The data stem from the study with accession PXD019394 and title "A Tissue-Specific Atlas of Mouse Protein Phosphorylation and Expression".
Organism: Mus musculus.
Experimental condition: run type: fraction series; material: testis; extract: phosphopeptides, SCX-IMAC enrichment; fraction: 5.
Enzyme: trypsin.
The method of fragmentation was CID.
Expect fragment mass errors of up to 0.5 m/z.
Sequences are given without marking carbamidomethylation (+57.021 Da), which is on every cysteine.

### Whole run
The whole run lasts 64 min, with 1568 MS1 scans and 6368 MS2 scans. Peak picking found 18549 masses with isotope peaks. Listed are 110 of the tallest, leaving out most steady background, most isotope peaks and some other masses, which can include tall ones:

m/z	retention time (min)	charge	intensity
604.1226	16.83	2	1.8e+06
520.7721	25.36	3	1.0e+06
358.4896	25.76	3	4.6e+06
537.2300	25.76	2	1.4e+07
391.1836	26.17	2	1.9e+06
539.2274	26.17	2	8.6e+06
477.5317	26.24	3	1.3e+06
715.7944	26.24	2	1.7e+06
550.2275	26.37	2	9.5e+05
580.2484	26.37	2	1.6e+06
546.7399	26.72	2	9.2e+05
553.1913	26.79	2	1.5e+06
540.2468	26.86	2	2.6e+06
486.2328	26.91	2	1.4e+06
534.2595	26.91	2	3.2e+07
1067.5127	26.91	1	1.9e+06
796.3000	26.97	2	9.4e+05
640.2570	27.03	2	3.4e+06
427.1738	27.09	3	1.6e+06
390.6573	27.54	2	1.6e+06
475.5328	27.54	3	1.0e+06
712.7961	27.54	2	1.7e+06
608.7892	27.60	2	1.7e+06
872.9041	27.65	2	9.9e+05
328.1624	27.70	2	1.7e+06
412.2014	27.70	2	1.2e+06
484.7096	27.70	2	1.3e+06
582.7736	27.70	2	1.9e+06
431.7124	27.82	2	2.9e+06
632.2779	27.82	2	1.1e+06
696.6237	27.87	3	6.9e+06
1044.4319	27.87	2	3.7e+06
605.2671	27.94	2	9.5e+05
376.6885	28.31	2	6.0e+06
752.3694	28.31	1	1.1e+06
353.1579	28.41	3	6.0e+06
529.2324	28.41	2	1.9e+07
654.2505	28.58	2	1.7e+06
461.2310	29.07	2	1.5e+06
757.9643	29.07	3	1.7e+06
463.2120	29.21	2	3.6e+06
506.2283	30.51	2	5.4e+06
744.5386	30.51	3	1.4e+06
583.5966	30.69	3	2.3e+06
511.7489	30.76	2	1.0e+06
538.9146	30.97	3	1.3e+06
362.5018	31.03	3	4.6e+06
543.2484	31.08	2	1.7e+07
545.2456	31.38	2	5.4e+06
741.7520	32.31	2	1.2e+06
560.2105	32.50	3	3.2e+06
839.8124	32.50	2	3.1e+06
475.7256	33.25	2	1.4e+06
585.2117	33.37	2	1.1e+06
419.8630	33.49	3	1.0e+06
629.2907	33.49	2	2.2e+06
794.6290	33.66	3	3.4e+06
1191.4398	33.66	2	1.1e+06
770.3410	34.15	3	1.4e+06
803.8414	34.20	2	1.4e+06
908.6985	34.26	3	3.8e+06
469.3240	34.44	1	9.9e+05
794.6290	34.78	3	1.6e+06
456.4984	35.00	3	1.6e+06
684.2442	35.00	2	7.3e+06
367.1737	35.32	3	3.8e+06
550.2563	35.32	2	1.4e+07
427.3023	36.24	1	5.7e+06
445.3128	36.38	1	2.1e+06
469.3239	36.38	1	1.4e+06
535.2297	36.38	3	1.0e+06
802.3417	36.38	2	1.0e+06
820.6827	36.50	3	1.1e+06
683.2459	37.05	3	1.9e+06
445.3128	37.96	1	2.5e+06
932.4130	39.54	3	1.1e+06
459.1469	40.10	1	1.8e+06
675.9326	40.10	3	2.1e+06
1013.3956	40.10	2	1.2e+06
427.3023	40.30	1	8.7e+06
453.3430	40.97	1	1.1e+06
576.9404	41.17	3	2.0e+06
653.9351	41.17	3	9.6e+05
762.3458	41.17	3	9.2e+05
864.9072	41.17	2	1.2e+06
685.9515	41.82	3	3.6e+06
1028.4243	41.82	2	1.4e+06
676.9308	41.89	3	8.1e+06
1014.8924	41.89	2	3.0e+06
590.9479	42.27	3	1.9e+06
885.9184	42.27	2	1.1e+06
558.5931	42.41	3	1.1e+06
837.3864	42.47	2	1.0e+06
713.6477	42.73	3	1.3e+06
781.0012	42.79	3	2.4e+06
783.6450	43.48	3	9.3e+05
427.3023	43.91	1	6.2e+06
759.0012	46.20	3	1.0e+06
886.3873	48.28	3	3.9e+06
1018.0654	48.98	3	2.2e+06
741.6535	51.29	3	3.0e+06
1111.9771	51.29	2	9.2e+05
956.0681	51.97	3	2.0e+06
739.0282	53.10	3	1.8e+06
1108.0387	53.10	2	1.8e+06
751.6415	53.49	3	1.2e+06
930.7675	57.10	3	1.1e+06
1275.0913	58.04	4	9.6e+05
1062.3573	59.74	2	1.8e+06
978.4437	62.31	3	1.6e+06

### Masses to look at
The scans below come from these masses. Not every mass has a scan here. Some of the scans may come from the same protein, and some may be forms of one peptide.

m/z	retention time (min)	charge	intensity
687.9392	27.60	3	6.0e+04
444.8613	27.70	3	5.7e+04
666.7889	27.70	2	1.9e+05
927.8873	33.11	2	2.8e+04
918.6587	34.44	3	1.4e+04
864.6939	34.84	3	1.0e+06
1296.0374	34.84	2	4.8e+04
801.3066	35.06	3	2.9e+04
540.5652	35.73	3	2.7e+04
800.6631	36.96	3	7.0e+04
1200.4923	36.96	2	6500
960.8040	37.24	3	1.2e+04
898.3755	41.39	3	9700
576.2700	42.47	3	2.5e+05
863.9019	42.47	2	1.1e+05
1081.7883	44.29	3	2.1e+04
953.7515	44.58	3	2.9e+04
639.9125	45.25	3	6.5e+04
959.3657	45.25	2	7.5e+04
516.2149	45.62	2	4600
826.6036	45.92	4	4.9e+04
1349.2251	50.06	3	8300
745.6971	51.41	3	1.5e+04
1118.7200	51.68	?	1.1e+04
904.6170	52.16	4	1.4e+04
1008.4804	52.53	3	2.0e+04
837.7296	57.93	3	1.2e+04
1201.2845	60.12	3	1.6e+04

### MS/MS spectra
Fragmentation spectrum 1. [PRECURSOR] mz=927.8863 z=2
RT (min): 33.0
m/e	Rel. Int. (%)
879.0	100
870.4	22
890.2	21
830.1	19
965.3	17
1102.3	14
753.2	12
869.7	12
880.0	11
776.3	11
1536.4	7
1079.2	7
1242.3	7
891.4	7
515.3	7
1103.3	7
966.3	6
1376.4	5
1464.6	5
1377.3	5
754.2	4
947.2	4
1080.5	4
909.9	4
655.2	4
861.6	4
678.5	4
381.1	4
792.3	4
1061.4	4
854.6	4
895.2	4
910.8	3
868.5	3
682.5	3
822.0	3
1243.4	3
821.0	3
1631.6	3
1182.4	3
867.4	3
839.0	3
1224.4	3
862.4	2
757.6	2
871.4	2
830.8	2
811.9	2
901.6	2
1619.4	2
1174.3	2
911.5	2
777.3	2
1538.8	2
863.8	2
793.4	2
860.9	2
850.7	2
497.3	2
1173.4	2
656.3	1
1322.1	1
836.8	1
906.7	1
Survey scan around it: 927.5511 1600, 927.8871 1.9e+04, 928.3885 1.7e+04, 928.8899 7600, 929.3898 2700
Proposed peptide: SHSS[+79.9663]PSLNPDAS[+79.9663]PVTAK
Est. probability: 55%
Alternatives: SHS[+79.9663]SPSLNPDAS[+79.9663]PVTAK [20%]; S[+79.9663]HSSPSLNPDAS[+79.9663]PVTAK [15%]
Source protein: PH and SEC7 domain-containing protein 3 (Psd3, Q2PFD7)
Fragment annotation, taking the likeliest candidate:
- 381.1: b4-H3PO4
- 515.3: y5
- 655.2: y7-H3PO4
- 656.3: y7-H3PO4 13C
- 753.2: y7
- 754.2: y7 13C
- 776.3: b7
- 777.3: b7 13C
- 792.3: b8-H3PO4
- 793.4: b8-H3PO4 13C
- 867.4: y9-H3PO4
- 879.0: parent-H3PO4++
- 890.2: b8
- 947.2: y9-H2O
- 965.3: y9
- 966.3: y9 13C
- 1061.4: y10-H2O
- 1079.2: y10
- 1102.3: b10
- 1103.3: b10 13C
- 1242.3: b12-H3PO4
- 1243.4: b12-H3PO4 13C
- 1376.4: y13
- 1377.3: y13 13C
- 1536.4: b14

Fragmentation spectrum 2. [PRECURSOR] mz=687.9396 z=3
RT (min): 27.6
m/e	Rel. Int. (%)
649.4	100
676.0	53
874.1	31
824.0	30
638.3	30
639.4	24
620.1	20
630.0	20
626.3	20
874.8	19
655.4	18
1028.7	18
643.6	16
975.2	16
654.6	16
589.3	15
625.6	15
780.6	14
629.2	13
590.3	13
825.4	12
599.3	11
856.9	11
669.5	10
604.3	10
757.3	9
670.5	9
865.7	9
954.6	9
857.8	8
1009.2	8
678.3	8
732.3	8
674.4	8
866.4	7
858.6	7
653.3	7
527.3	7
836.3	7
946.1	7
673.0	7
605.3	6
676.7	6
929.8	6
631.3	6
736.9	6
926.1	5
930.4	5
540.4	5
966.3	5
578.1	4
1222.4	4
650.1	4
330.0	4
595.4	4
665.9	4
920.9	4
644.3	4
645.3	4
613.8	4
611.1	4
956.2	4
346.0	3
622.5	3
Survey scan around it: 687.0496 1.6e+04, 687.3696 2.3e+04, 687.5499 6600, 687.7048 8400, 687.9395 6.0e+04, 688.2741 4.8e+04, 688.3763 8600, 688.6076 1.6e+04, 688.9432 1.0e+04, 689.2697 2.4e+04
Proposed peptide: KSS[+79.9663]QDSDT[+79.9663]PAQASPPEEK
Est. probability: 20%
Alternatives: KSS[+79.9663]QDS[+79.9663]DTPAQASPPEEK [20%]; KSSQDS[+79.9663]DT[+79.9663]PAQASPPEEK [20%]; KS[+79.9663]SQDSDT[+79.9663]PAQASPPEEK [15%]
Source protein: Rho GTPase-activating protein 27 (Arhgap27, A2AB59), if the peptide is right
Fragment annotation, taking the likeliest candidate:
- 527.3: y10++
- 540.4: b10-H3PO4++
- 589.3: b10++
- 599.3: y5
- 604.3: b11-H3PO4++
- 626.3: b5
- 653.3: b11++
- 655.4: parent-H3PO4+++
- 757.3: y7
- 780.6: b15-H3PO4++ or b14++
- 874.8: y16-H3PO4++
- 1009.2: b8

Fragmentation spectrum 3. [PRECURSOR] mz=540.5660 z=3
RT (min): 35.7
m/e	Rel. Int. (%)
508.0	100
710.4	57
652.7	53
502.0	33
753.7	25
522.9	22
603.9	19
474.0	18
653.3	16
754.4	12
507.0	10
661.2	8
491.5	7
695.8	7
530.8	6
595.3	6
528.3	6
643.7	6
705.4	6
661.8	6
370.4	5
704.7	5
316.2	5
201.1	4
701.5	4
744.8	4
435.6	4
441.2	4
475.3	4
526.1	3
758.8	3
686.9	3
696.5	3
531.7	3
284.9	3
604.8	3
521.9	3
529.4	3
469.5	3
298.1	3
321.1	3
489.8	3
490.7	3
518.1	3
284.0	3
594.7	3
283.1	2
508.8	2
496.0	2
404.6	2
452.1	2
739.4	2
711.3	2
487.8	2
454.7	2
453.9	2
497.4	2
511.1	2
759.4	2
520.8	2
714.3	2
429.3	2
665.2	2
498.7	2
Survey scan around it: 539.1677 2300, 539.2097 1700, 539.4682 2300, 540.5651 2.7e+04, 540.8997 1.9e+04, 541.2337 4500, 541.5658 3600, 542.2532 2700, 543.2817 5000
Proposed peptide: ISDPLTSS[+79.9663]PGRSS[+79.9663]R
Est. probability: 50%
Alternatives: ISDPLTSS[+79.9663]PGRS[+79.9663]SR [45%]
Source protein: DNA replication licensing factor MCM2 (Mcm2, P97310)
Fragment annotation, taking the likeliest candidate:
- 201.1: b2
- 316.2: b3
- 474.0: y12+++
- 508.0: parent-H3PO4+++
- 603.9: y11-H3PO4++
- 652.7: y11++
- 661.2: y12-H3PO4++
- 710.4: y12++
- 739.4: y6
- 753.7: y13++

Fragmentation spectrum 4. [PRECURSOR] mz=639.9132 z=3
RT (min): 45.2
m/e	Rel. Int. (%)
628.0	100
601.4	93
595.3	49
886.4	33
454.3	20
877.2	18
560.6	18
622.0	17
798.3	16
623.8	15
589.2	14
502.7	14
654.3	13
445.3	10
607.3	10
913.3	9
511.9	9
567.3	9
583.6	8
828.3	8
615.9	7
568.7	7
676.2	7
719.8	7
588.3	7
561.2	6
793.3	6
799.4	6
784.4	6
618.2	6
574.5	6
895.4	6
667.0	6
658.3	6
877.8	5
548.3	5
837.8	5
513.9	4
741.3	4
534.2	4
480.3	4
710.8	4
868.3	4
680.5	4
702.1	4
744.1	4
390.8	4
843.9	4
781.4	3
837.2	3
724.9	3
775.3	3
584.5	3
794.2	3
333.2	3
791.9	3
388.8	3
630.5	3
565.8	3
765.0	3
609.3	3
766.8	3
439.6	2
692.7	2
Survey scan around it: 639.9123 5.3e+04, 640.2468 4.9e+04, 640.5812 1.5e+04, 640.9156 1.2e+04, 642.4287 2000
Proposed peptide: RGCS[+79.9663]PSS[+79.9663]LDGSSSFWK
Est. probability: 70%
Alternatives: RGCS[+79.9663]PS[+79.9663]SLDGSSSFWK [15%]; RGCSPS[+79.9663]S[+79.9663]LDGSSSFWK [10%]
Source protein: Protein TASOR 2 (Tasor2, Q5DTT3)
Fragment annotation, taking the likeliest candidate:
- 333.2: y2
- 454.3: b8-H3PO4++
- 480.3: y3
- 511.9: b9-H3PO4++
- 560.6: b9++
- 567.3: y4
- 583.6: b11-H3PO4++
- 589.2: b10++
- 607.3: parent-H3PO4+++
- 623.8: b11-H2O++
- 654.3: y5
- 741.3: y6
- 798.3: y7
- 799.4: y7 13C
- 886.4: b15++
- 913.3: y8

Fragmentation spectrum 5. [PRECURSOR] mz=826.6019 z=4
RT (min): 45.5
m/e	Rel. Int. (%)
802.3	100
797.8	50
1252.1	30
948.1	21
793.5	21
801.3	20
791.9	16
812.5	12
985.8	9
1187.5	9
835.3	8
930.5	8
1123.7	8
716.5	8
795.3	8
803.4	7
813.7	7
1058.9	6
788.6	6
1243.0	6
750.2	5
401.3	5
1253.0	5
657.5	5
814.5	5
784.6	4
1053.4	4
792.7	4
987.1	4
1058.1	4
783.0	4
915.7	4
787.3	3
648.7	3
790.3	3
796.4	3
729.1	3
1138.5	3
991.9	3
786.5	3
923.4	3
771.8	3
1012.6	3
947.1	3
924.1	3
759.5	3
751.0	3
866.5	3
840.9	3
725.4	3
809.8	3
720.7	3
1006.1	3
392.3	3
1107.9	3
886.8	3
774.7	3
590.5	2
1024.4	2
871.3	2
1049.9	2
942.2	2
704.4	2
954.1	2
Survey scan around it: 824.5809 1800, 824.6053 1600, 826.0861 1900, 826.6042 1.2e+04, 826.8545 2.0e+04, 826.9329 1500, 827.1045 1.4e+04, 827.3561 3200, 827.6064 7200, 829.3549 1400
Proposed peptide: QDIT[+79.9663]QLEESIRADTPS[+79.9663]GDEQEPNGALDSK
Est. probability: 45%
Alternatives: QDITQLEES[+79.9663]IRADTPS[+79.9663]GDEQEPNGALDSK [20%]; QDITQLEESIRADT[+79.9663]PS[+79.9663]GDEQEPNGALDSK [15%]; QDIT[+79.9663]QLEESIRADT[+79.9663]PSGDEQEPNGALDSK [5%]
Source protein: SRSF protein kinase 1 (Srpk1, O70551)
Fragment annotation, taking the likeliest candidate:
- 704.4: y7
- 791.9: b14-H3PO4++
- 793.5: y22-H2O+++
- 801.3: y8
- 802.3: parent-H3PO4++++
- 812.5: y15++
- 924.1: b16-H3PO4++
- 930.5: y9
- 1138.5: b20-H3PO4++
- 1187.5: y11 or b20++
- 1252.1: b21++

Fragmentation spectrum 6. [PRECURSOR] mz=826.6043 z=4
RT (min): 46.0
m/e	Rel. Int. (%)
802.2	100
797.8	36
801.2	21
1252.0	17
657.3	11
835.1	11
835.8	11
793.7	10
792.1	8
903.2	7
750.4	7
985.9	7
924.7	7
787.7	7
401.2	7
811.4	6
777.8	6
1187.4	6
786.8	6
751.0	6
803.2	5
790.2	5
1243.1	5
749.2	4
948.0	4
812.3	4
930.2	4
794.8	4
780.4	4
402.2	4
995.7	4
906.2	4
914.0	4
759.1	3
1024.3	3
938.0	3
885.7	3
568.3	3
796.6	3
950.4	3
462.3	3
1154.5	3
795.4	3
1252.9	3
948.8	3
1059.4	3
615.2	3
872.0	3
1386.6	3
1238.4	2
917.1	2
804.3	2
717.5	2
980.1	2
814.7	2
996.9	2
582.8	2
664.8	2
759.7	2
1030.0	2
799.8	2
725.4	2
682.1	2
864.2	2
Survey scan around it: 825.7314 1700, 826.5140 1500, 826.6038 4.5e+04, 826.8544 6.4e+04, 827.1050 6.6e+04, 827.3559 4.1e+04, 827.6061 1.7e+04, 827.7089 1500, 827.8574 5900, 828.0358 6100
Proposed peptide: QDITQLEESIRADT[+79.9663]PS[+79.9663]GDEQEPNGALDSK
Est. probability: 80%
Alternatives: QDITQLEES[+79.9663]IRADTPS[+79.9663]GDEQEPNGALDSK [5%]
Source protein: SRSF protein kinase 1 (Srpk1, O70551)
Fragment annotation, taking the likeliest candidate:
- 462.3: y4
- 568.3: b5-H2O
- 657.3: b11++
- 792.1: b14-H3PO4++
- 793.7: y22-H3PO4+++
- 801.2: y8
- 802.2: parent-H3PO4++++
- 811.4: b7-NH3
- 1252.0: b21++ or b22-H3PO4++

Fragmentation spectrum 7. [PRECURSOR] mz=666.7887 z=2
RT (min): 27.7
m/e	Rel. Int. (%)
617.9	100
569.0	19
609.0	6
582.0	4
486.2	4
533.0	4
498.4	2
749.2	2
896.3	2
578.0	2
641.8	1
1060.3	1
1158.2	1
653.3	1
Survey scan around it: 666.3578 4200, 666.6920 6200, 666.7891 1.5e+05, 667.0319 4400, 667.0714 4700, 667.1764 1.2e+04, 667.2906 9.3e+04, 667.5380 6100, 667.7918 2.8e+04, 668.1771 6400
Proposed peptide: VAS[+79.9663]VSRS[+79.9663]PVDR
Est. probability: 90%
Alternatives: none in contention
Source protein: Centromere protein C (Cenpc, P49452)
Fragment annotation:
- 486.2: y4
- 498.4: y8++
- 533.0: y9-H3PO4++
- 582.0: y9++
- 617.9: parent-H3PO4++
- 749.2: b7-H3PO4
- 896.3: y7
- 1060.3: b10-H3PO4

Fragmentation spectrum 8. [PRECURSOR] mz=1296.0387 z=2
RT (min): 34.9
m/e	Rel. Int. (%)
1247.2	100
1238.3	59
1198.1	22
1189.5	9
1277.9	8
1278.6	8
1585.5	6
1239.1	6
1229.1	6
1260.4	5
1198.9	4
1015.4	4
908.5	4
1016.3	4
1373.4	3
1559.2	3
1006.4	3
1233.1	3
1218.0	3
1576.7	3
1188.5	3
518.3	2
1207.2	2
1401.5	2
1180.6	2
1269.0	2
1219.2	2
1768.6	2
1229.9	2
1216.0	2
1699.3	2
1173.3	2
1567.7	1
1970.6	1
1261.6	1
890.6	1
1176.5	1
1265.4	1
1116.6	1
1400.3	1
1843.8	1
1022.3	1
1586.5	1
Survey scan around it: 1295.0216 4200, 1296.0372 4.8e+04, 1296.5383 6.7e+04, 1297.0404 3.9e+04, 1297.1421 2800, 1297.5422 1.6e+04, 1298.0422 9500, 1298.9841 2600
Proposed peptide: S[+79.9663]RSLSNS[+79.9663]NPDISGTPTSPDDEVR
Est. probability: 15%
Alternatives: SRS[+79.9663]LSNS[+79.9663]NPDISGTPTSPDDEVR [15%]; SRSLS[+79.9663]NS[+79.9663]NPDISGTPTSPDDEVR [15%]; S[+79.9663]RS[+79.9663]LSNSNPDISGTPTSPDDEVR [15%]
Source protein: Dedicator of cytokinesis protein 7 (Dock7, Q8R1A4), if the peptide is right
Fragment annotation, taking the likeliest candidate:
- 518.3: y4
- 908.5: b8-H3PO4
- 1006.4: b8
- 1015.4: y9
- 1247.2: parent-H3PO4++
- 1260.4: y12
- 1373.4: y13
- 1401.5: b12-NH3
- 1576.7: b14
- 1585.5: y15
- 1586.5: y15 13C
- 1768.6: y17-H3PO4

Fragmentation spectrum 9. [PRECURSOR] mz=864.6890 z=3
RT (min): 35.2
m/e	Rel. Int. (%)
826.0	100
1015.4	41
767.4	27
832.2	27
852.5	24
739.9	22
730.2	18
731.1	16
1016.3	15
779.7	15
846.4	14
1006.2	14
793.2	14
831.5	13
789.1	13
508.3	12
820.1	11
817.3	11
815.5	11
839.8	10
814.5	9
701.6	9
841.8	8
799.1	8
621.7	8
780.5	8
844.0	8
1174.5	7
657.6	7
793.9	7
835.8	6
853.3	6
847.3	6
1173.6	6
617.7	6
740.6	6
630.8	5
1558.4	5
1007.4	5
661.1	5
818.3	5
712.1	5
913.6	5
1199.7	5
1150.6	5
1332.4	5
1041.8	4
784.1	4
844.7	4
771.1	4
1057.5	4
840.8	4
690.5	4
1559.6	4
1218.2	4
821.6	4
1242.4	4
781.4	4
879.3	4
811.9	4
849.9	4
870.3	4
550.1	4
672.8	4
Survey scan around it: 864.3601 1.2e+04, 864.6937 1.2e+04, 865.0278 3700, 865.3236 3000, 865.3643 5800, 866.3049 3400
Proposed peptide: SRSLS[+79.9663]NS[+79.9663]N[+0.9840]PDISGTPTSPDDEVR
Est. probability: 40%
Alternatives: SRSLS[+79.9663]N[+0.9840]S[+79.9663]NPDISGTPTSPDDEVR [30%]
Source protein: Dedicator of cytokinesis protein 7 (Dock7, Q8R1A4), if the peptide is right
Fragment annotation, taking the likeliest candidate:
- 508.3: y9++
- 617.7: b11-H3PO4++
- 630.8: y12++
- 661.1: b12-H3PO4++
- 701.6: b12-NH3++ or b12-H2O++
- 730.2: y6
- 789.1: b15-H3PO4++ or b14++
- 793.2: y15++
- 817.3: y7
- 818.3: y7 13C
- 832.2: parent-H3PO4+++
- 839.8: b16-H3PO4++
- 841.8: y16-H2O++
- 1006.2: b9-H3PO4
- 1007.4: b8
- 1015.4: y9
- 1016.3: y9 13C
- 1173.6: y11
- 1332.4: b11

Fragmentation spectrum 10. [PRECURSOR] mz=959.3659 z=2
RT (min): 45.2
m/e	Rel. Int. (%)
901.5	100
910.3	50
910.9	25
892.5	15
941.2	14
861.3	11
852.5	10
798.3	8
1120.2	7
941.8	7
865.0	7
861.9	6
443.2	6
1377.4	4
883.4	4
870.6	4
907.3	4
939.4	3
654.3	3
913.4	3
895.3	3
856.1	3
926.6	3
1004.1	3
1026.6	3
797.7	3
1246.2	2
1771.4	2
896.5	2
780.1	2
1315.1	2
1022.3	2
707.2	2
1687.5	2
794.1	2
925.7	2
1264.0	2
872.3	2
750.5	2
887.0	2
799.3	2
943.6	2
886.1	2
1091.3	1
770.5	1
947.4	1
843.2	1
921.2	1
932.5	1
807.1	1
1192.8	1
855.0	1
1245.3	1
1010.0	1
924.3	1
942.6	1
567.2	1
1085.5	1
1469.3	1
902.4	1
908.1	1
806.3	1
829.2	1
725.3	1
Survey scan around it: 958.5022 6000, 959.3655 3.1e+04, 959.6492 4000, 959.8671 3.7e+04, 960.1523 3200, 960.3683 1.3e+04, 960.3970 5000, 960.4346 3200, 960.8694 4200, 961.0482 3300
Proposed peptide: RGCS[+79.9663]PSS[+79.9663]LDGSSSFWK
Est. probability: 65%
Alternatives: RGCS[+79.9663]PS[+79.9663]SLDGSSSFWK [35%]
Source protein: Protein TASOR 2 (Tasor2, Q5DTT3)
Fragment annotation, taking the likeliest candidate:
- 443.2: b4-H3PO4
- 654.3: y5
- 798.3: y7
- 799.3: y7 13C
- 852.5: y14++
- 892.5: b7
- 895.3: y8-H2O
- 907.3: b8-H3PO4
- 908.1: b8-H3PO4 13C
- 910.3: parent-H3PO4++
- 913.4: y8
- 1022.3: b9-H3PO4
- 1026.6: y9
- 1120.2: b9
- 1246.2: b11-H2O
- 1377.4: y12
- 1771.4: b15

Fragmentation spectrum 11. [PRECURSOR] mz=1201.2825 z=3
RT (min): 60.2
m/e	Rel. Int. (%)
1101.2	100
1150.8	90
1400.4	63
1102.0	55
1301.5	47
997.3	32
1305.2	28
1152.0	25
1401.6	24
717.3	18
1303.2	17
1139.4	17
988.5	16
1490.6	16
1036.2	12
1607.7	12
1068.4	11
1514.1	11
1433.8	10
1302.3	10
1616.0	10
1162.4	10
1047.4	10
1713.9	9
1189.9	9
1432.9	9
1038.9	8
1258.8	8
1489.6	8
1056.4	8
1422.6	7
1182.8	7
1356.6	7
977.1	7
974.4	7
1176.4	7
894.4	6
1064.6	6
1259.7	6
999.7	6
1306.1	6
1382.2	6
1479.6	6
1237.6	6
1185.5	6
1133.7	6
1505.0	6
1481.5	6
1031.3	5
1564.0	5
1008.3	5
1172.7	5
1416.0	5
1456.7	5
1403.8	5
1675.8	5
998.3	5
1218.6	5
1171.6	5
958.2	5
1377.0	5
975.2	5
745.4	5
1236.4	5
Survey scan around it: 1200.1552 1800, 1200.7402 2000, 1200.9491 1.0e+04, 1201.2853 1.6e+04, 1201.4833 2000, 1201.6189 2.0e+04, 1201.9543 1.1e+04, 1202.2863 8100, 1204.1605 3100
Proposed peptide: HAS[+79.9663]VPATFTPIVVPEPAMSVGPPVAAPEPVGFPVR isolated at M+1
Est. probability: 60%
Alternatives: HASVPAT[+79.9663]FTPIVVPEPAMSVGPPVAAPEPVGFPVR isolated at M+1 [20%]; HASVPATFT[+79.9663]PIVVPEPAMSVGPPVAAPEPVGFPVR isolated at M+1 [20%]
Source protein: Rho guanine nucleotide exchange factor 17 (Arhgef17, Q80U35)
Fragment annotation, taking the likeliest candidate:
- 717.3: y14++
- 745.4: y15++
- 894.4: b9-H3PO4
- 974.4: b9-H2O
- 975.2: b9-H2O 13C
- 988.5: y20++
- 997.3: y9
- 998.3: y9 13C
- 1036.2: b21-H3PO4++
- 1047.4: b20-H2O++
- 1056.4: b20++
- 1068.4: y10
- 1101.2: y22++
- 1139.4: y11
- 1150.8: y23++
- 1301.5: b12
- 1302.3: b12 13C
- 1305.2: y26++
- 1400.4: b13
- 1489.6: y15
- 1514.1: b30++
- 1616.0: b32++
- 1675.8: y17
- 1713.9: b34++

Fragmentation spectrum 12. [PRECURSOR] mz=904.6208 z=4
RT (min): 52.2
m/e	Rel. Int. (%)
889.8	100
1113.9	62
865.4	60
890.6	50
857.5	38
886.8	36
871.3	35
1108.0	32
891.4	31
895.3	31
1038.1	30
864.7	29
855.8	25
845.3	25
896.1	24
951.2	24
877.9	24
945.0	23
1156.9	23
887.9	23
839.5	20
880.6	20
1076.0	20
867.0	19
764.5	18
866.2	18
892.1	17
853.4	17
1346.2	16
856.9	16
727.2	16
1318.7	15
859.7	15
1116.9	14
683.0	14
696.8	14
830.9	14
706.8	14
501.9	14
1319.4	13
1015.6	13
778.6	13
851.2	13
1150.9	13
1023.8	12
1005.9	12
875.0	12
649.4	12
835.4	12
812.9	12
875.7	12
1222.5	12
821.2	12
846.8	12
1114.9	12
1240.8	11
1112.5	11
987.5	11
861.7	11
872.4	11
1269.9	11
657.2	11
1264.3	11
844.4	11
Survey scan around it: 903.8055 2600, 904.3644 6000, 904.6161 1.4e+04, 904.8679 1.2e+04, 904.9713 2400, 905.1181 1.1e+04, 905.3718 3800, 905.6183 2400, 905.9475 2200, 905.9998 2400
Proposed peptide: EQTGQMADHLEGLS[+79.9663]S[+79.9663]DDEETSTDITNFNLEK isolated at M+1
Est. probability: 30%
Alternatives: EQTGQMADHLEGLS[+79.9663]SDDEETS[+79.9663]TDITNFNLEK isolated at M+1 [10%]; EQTGQMADHLEGLSS[+79.9663]DDEETS[+79.9663]TDITNFNLEK isolated at M+1 [10%]; EQTGQMADHLEGLS[+79.9663]SDDEETST[+79.9663]DITNFNLEK isolated at M+1 [5%]
Source protein: PAX3- and PAX7-binding protein 1 (Paxbp1, P58501), if the peptide is right
Fragment annotation, taking the likeliest candidate:
- 649.4: b12++
- 657.2: b6-H2O
- 764.5: y6
- 844.4: b8-NH3
- 865.4: y7
- 866.2: y7 13C
- 1108.0: b19-H2O++
- 1116.9: b19++
- 1222.5: b11-H2O

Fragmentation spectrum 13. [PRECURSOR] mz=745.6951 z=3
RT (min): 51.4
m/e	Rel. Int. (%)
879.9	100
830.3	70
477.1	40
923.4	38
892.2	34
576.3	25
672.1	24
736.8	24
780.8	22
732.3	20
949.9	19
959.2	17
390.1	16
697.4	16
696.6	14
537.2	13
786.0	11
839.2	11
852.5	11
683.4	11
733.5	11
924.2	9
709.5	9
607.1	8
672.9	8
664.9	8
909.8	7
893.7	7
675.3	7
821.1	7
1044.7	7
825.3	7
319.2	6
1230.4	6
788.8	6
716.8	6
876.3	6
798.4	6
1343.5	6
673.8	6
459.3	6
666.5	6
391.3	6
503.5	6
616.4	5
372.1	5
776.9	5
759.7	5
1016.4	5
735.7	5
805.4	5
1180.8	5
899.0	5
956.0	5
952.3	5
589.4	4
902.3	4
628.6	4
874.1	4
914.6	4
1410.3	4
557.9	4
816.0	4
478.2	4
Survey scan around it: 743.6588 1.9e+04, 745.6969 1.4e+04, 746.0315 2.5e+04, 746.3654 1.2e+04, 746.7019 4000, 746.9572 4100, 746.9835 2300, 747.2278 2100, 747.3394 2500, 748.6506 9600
Proposed peptide: [+42.0106]-MDFTQPKPATALCGVVSADGK
Est. probability: 99%
Alternatives: none in contention
Source protein: Sister chromatid cohesion protein PDS5 homolog A (Pds5a, Q6A026)
Fragment annotation:
- 319.2: y3
- 372.1: y4-H2O
- 390.1: y4
- 477.1: y5
- 478.2: y5 13C
- 503.5: y10++
- 537.2: b4
- 576.3: y6
- 589.4: y12++
- 607.1: b11-H2O++ or b11-NH3++
- 672.1: b12++
- 675.3: y7
- 732.3: y8
- 733.5: y8 13C
- 780.8: b14++
- 786.0: y16++
- 830.3: b15++
- 879.9: b16++
- 892.2: y9
- 923.4: b17++
- 949.9: b18-H2O++
- 959.2: b18++
- 1016.4: b19++
- 1343.5: b12

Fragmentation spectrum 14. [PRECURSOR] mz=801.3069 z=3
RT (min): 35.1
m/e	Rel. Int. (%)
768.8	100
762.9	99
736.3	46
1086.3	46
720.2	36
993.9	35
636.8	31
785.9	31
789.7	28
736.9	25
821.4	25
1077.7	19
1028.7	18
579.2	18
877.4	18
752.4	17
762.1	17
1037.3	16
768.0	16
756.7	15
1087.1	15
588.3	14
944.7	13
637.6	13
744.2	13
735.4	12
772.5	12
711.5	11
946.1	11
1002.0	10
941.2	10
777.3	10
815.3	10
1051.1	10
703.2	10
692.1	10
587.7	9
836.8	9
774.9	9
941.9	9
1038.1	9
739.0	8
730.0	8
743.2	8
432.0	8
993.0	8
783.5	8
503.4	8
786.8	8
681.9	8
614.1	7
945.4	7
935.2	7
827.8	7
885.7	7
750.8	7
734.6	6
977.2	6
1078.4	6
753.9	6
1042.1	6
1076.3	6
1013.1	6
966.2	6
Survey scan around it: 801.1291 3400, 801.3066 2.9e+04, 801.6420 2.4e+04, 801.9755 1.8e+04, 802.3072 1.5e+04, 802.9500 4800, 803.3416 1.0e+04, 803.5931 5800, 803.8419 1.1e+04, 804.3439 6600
Proposed peptide: TEANSEEAMS[+79.9663]PATS[+79.9663]EKFPCR
Est. probability: 70%
Alternatives: TEANSEEAMS[+79.9663]PAT[+79.9663]SEKFPCR [30%]
Source protein: Centrosomal protein of 97 kDa (Cep97, Q9CZ62)
Fragment annotation, taking the likeliest candidate:
- 432.0: y3
- 503.4: b5
- 579.2: y4
- 636.8: y10++
- 720.2: y11++
- 736.9: y12-H3PO4++
- 743.2: b7-H2O
- 744.2: b7-NH3
- 768.8: parent-H3PO4+++
- 772.5: y13-H3PO4++
- 774.9: b14-H2O++
- 785.9: y12++
- 815.3: b8-NH3
- 821.4: y13++
- 885.7: y14++
- 993.9: y16++
- 1002.0: y17-H3PO4++
- 1051.1: y17++
- 1086.3: y18++

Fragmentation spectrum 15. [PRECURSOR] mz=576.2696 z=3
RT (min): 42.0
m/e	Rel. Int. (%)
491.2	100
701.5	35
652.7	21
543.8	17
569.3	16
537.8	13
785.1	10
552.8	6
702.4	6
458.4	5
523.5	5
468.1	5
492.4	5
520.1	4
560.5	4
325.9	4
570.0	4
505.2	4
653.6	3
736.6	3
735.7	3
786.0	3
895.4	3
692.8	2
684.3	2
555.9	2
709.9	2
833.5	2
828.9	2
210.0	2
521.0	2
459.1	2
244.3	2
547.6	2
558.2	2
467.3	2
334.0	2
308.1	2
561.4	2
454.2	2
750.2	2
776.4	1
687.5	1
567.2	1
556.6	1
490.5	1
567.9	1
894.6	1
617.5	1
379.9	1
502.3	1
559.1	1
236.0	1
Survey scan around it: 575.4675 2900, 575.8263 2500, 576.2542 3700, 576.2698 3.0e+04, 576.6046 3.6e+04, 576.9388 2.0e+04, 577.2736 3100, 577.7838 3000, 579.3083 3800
Proposed peptide: ASS[+79.9663]PS[+79.9663]PPGRLYPLPK
Est. probability: 95%
Alternatives: none in contention
Source protein: EZH inhibitory protein (Ezhip, B1B0V2)
Fragment annotation:
- 325.9: b3
- 468.1: y12+++
- 491.2: y13-H3PO4+++
- 543.8: parent-H3PO4+++
- 555.9: b10++
- 569.3: y10++
- 652.7: y11++ or y12-H3PO4++
- 701.5: y12++
- 785.1: y13++

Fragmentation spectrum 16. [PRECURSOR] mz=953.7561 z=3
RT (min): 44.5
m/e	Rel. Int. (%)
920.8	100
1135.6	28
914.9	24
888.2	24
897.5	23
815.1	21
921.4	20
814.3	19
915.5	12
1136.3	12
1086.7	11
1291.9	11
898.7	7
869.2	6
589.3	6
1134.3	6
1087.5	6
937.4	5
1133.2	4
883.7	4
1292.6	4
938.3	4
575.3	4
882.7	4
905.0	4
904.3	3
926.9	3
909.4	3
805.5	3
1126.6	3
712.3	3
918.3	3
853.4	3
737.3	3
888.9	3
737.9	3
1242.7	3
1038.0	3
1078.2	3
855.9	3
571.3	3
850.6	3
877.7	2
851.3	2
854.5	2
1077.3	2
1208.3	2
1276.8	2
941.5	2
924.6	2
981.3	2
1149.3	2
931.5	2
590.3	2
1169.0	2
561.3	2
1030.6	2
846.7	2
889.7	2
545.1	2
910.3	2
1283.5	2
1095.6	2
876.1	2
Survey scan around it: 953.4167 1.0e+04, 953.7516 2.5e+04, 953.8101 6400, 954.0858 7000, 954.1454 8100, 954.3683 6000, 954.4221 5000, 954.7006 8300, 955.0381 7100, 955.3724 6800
Proposed peptide: LPNTYPNS[+79.9663]PS[+79.9663]PGPGGLGGSVHYATMAR isolated at M+1
Est. probability: 65%
Alternatives: LPNTYPNSPS[+79.9663]PGPGGLGGS[+79.9663]VHYATMAR isolated at M+1 [15%]
Source protein: Dedicator of cytokinesis protein 7 (Dock7, Q8R1A4), if the peptide is right
Fragment annotation, taking the likeliest candidate:
- 571.3: b5-H2O
- 589.3: b5
- 590.3: b5 13C
- 712.3: y6
- 814.3: y17++
- 897.5: y19-H3PO4++
- 920.8: parent-H3PO4+++
- 931.5: y8-NH3
- 1038.0: y21-H3PO4++
- 1086.7: y22-H3PO4++ or y21++
- 1135.6: y22++

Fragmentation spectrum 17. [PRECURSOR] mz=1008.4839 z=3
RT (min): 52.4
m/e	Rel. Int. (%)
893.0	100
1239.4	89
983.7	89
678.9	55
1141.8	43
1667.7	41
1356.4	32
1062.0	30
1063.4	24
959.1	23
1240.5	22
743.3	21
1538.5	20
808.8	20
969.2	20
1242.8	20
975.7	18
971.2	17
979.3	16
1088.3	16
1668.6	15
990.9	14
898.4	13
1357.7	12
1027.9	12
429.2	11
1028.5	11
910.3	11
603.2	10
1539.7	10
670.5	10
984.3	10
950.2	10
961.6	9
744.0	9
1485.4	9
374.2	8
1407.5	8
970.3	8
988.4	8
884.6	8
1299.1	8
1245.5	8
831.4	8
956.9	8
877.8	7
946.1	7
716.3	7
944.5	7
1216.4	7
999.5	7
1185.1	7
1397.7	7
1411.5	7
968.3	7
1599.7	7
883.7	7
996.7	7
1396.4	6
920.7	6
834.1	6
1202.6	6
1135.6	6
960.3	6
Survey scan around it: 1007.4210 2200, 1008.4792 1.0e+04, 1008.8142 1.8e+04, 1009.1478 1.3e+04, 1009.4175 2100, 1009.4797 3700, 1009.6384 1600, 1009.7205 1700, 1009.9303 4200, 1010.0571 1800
Proposed peptide: [+43.0058]-LQAALDNEAGGRPAMEPGNGSLDLGGDAAGR
Est. probability: 85%
Alternatives: none in contention
Source protein: Heterogeneous nuclear ribonucleoprotein U (Hnrnpu, Q8VEK3)
Fragment annotation:
- 374.2: y4
- 603.2: y7
- 678.9: y15++
- 716.3: y8
- 743.3: y16++
- 808.8: y17++
- 831.4: y9
- 834.1: b16++
- 883.7: y19-H2O++
- 893.0: y19++
- 898.4: b8
- 944.5: y10
- 968.3: b19++
- 969.2: b9
- 970.3: b9 13C
- 971.2: y20++
- 988.4: b20-NH3++ or b20-H2O++
- 996.7: b20++
- 999.5: y21++
- 1027.9: y22++
- 1063.4: y23++
- 1088.3: y12
- 1185.1: y25++
- 1239.4: b12 or b25++
- 1242.8: y26++
- 1299.1: y27++
- 1356.4: y15
- 1396.4: b29++
- 1407.5: b14
- 1485.4: y16
- 1538.5: b15
- 1539.7: b15 13C
- 1599.7: y17-NH3
- 1667.7: b16
- 1668.6: b16 13C

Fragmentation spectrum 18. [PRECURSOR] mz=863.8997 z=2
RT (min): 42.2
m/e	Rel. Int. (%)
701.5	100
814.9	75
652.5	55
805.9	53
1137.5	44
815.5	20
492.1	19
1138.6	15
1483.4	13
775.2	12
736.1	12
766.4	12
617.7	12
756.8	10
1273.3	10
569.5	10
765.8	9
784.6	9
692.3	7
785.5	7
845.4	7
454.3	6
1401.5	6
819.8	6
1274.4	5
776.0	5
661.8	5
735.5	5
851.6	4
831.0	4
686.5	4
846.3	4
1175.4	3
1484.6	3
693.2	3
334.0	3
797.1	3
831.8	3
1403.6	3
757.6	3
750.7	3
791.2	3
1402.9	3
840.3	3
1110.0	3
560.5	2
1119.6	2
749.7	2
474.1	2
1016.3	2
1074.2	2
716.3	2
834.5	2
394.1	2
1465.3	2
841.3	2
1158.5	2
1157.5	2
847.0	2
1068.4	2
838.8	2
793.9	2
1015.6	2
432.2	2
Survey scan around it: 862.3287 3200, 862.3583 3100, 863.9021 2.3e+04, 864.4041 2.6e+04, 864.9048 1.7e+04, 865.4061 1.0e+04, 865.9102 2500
The same neutral mass as scan 15, in a different charge state and at about the same time. Recurring here: that scan's y10++, y12++ and y13++.
Proposed peptide: ASS[+79.9663]PS[+79.9663]PPGRLYPLPK
Est. probability: 95%
Alternatives: none in contention
Source protein: EZH inhibitory protein (Ezhip, B1B0V2)
Fragment annotation:
- 454.3: y4
- 492.1: b5-H3PO4
- 569.5: y10++
- 652.5: y12-H3PO4++ or y11++
- 701.5: y12++
- 736.1: y13-H3PO4++
- 784.6: y13++
- 814.9: parent-H3PO4++
- 1137.5: y10
- 1138.6: y10 13C
- 1175.4: b11-H3PO4
- 1273.3: b11
- 1274.4: b11 13C
- 1401.5: y12
- 1465.3: b13-H2O
- 1483.4: b13
- 1484.6: b13 13C

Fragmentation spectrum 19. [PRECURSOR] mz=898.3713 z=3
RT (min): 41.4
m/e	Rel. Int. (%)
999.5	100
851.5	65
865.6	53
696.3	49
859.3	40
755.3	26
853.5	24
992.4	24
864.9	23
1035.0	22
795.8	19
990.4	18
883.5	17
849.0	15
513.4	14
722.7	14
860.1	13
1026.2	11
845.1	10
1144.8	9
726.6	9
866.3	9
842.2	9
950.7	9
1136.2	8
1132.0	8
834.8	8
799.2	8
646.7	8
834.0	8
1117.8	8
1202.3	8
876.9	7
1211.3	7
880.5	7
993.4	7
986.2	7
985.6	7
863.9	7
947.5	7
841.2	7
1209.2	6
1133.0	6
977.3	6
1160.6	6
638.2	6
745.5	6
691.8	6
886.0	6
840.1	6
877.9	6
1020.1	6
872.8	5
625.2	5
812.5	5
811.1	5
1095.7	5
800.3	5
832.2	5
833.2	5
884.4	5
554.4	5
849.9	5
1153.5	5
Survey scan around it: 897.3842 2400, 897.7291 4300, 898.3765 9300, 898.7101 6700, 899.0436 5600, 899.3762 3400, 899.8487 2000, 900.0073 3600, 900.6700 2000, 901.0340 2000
Proposed peptide: RSS[+79.9663]TLAPAQPDGTESEWT[+79.9663]DVETR
Est. probability: 30%
Alternatives: RS[+79.9663]STLAPAQPDGTESEWT[+79.9663]DVETR [30%]; RSST[+79.9663]LAPAQPDGTESEWT[+79.9663]DVETR [10%]
Source protein: Kinesin-like protein KIF23 (Kif23, E9Q5G3), if the peptide is right
Fragment annotation, taking the likeliest candidate:
- 625.2: b5
- 696.3: b6
- 745.5: y12++
- 851.5: y14++
- 865.6: parent-H3PO4+++
- 947.5: b17++
- 950.7: y17-H3PO4++ or y16++
- 990.4: y17-H2O++
- 992.4: b9
- 993.4: b9 13C
- 999.5: y17++
- 1035.0: y18++
- 1136.2: b20-H2O++
- 1144.8: b20++
- 1160.6: b21-H3PO4++
- 1202.3: y9
- 1211.3: b22-H3PO4++

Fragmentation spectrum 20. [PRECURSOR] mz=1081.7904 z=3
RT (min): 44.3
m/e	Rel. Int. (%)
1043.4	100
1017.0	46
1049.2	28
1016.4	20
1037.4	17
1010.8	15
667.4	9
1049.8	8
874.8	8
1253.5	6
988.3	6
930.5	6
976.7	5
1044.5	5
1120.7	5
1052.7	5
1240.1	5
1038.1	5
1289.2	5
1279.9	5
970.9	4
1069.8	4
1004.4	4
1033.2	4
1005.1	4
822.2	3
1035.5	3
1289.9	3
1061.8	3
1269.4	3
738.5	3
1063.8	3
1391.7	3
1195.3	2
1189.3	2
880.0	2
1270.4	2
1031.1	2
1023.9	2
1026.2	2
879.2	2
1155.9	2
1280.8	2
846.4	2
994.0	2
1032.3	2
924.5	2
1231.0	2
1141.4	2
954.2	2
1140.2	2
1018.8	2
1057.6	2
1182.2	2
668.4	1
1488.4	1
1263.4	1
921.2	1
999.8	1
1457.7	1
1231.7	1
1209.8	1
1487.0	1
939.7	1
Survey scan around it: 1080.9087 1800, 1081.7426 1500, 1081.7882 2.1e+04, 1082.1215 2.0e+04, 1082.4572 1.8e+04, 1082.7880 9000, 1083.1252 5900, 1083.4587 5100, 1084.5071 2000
Proposed peptide: [+42.0106]-AS[+79.9663]SSS[+79.9663]PERGLEALRDTDESEGEAPGPSGPR
Est. probability: 25%
Alternatives: [+42.0106]-ASS[+79.9663]SS[+79.9663]PERGLEALRDTDESEGEAPGPSGPR [25%]; [+42.0106]-ASSS[+79.9663]S[+79.9663]PERGLEALRDTDESEGEAPGPSGPR [25%]; [+42.0106]-ASS[+79.9663]S[+79.9663]SPERGLEALRDTDESEGEAPGPSGPR [5%]
Source protein: EZH inhibitory protein (Ezhip, B1B0V2)
Fragment annotation, taking the likeliest candidate:
- 667.4: y7
- 668.4: y7 13C
- 738.5: y8
- 879.2: y17++
- 880.0: b15++
- 970.9: y19++
- 1004.4: b8
- 1043.4: b9-H2O or b18-H2O++
- 1049.2: parent-H3PO4+++
- 1052.7: b18++
- 1120.7: y22++
- 1240.1: b23-H3PO4++
- 1253.5: b22++
- 1269.4: y13
- 1270.4: y13 13C

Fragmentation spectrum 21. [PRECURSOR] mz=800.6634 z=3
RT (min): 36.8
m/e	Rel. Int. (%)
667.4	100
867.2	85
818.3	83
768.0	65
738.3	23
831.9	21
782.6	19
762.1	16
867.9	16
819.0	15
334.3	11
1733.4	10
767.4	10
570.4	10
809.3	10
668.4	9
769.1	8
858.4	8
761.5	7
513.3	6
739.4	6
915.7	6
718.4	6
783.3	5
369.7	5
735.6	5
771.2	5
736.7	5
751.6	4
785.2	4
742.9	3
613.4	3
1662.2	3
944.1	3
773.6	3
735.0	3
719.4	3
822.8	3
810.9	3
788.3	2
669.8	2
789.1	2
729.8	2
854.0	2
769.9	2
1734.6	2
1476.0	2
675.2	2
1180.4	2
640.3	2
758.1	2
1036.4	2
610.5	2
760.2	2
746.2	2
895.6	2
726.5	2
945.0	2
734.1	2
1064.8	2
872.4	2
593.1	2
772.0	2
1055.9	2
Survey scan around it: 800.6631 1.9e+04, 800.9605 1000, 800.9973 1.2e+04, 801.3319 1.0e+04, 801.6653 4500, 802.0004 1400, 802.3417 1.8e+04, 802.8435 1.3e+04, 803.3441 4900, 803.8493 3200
Proposed peptide: GLEALRDT[+79.9663]DES[+79.9663]EGEAPGPSGPR
Est. probability: 99%
Alternatives: none in contention
Source protein: EZH inhibitory protein (Ezhip, B1B0V2)
Fragment annotation:
- 334.3: y7++
- 513.3: y5
- 570.4: y6
- 667.4: y7
- 668.4: y7 13C
- 675.2: y13++
- 718.4: b13-H3PO4++
- 729.8: b12-H2O++
- 767.4: b13++
- 768.0: parent-H3PO4+++
- 782.6: b14-H3PO4++
- 818.3: b15-H3PO4++
- 822.8: b14-H2O++
- 831.9: b14++ or y16-H3PO4++
- 858.4: b15-H2O++
- 944.1: b18-H3PO4++
- 1180.4: b10

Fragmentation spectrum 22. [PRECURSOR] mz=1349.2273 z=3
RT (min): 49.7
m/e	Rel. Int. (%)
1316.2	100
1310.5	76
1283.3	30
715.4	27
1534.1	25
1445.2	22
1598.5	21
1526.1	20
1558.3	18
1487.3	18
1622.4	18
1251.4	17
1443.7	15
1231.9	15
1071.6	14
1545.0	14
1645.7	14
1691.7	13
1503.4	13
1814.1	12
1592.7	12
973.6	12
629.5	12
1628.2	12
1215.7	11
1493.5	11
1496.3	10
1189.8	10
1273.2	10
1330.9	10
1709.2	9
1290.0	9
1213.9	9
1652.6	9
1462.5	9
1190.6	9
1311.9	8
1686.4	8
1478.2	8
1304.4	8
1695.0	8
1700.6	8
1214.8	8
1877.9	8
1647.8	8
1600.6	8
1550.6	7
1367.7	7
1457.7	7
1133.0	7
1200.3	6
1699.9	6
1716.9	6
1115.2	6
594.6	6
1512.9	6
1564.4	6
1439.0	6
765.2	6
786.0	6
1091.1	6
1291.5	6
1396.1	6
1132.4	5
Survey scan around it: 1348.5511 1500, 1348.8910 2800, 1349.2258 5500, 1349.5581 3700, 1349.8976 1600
Proposed peptide: SLSLQQQQQDGDN[+0.9840]GDSSKS[+79.9663]T[+79.9663]ETSDFENIESPLNER isolated at M+1
Est. probability: 55%
Alternatives: none in contention
Source protein: Ubiquitin carboxyl-terminal hydrolase 47 (Usp47, Q8BY87), if the peptide is right
Fragment annotation:
- 715.4: y6
- 1071.6: y9
- 1213.9: b11
- 1214.8: b11 13C
- 1215.7: y20++ or y31+++
- 1273.2: y21++
- 1310.5: b12-H2O or y23-H3PO4++
- 1316.2: parent-H3PO4+++
- 1367.7: y24-H3PO4++
- 1396.1: y25-H3PO4++
- 1439.0: b26-H3PO4++
- 1443.7: b13
- 1445.2: y25++
- 1462.5: y12
- 1493.5: y26-H2O++
- 1545.0: b27++
- 1645.7: y29-H3PO4++
- 1695.0: y29++
- 1700.6: b30-NH3++ or b30-H2O++
- 1709.2: b30++ or b31-H3PO4++

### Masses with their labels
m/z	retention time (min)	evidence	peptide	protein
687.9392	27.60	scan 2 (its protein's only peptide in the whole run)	KSS[+79.9663]QDSDT[+79.9663]PAQASPPEEK (only a guess)	Arhgap27, if the peptide is right (rests on one peptide)
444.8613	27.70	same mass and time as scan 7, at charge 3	VAS[+79.9663]VSRS[+79.9663]PVDR	Cenpc
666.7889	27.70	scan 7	VAS[+79.9663]VSRS[+79.9663]PVDR	Cenpc
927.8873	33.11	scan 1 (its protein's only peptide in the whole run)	SHSS[+79.9663]PSLNPDAS[+79.9663]PVTAK (site uncertain)	Psd3 (rests on one peptide)
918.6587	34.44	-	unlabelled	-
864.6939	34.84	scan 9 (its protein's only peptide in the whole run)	SRSLS[+79.9663]NS[+79.9663]N[+0.9840]PDISGTPTSPDDEVR (only a guess)	Dock7, if the peptide is right (rests on one peptide)
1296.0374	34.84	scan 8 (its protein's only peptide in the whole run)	S[+79.9663]RSLSNS[+79.9663]NPDISGTPTSPDDEVR (only a guess)	Dock7, if the peptide is right (rests on one peptide)
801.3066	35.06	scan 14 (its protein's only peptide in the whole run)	TEANSEEAMS[+79.9663]PATS[+79.9663]EKFPCR (site uncertain)	Cep97 (rests on one peptide)
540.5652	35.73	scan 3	ISDPLTSS[+79.9663]PGRSS[+79.9663]R (site uncertain)	Mcm2
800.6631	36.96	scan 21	GLEALRDT[+79.9663]DES[+79.9663]EGEAPGPSGPR	Ezhip
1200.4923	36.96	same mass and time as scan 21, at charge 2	GLEALRDT[+79.9663]DES[+79.9663]EGEAPGPSGPR	Ezhip
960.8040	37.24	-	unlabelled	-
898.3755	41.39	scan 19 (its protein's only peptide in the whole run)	RSS[+79.9663]TLAPAQPDGTESEWT[+79.9663]DVETR (only a guess)	Kif23, if the peptide is right (rests on one peptide)
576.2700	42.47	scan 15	ASS[+79.9663]PS[+79.9663]PPGRLYPLPK	Ezhip
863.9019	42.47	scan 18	ASS[+79.9663]PS[+79.9663]PPGRLYPLPK	Ezhip
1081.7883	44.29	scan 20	[+42.0106]-AS[+79.9663]SSS[+79.9663]PERGLEALRDTDESEGEAPGPSGPR (site uncertain)	Ezhip
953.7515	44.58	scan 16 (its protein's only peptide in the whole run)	LPNTYPNS[+79.9663]PS[+79.9663]PGPGGLGGSVHYATMAR isolated at M+1 (uncertain)	Dock7, if the peptide is right (rests on one peptide)
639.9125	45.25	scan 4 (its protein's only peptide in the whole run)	RGCS[+79.9663]PSS[+79.9663]LDGSSSFWK (site uncertain)	Tasor2 (rests on one peptide)
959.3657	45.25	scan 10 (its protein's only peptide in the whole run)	RGCS[+79.9663]PSS[+79.9663]LDGSSSFWK (site uncertain)	Tasor2 (rests on one peptide)
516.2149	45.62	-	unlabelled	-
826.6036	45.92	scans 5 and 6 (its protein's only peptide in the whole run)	QDITQLEESIRADT[+79.9663]PS[+79.9663]GDEQEPNGALDSK (site uncertain)	Srpk1 (rests on one peptide)
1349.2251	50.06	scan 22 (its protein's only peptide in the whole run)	SLSLQQQQQDGDN[+0.9840]GDSSKS[+79.9663]T[+79.9663]ETSDFENIESPLNER isolated at M+1 (uncertain)	Usp47, if the peptide is right (rests on one peptide)
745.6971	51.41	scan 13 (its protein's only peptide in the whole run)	[+42.0106]-MDFTQPKPATALCGVVSADGK	Pds5a (rests on one peptide)
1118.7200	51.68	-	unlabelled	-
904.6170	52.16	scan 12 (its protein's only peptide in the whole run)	EQTGQMADHLEGLS[+79.9663]S[+79.9663]DDEETSTDITNFNLEK isolated at M+1 (only a guess)	Paxbp1, if the peptide is right (rests on one peptide)
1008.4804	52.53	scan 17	[+43.0058]-LQAALDNEAGGRPAMEPGNGSLDLGGDAAGR	Hnrnpu
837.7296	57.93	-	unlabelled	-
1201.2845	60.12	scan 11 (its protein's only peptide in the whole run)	HAS[+79.9663]VPATFTPIVVPEPAMSVGPPVAAPEPVGFPVR isolated at M+1 (site uncertain)	Arhgef17 (rests on one peptide)

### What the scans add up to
- Scans 15, 18, 20 and 21: 3 peptides of EZH inhibitory protein (Ezhip, B1B0V2). These scans cover residues 2-31 and 489-503 of its 589 residues.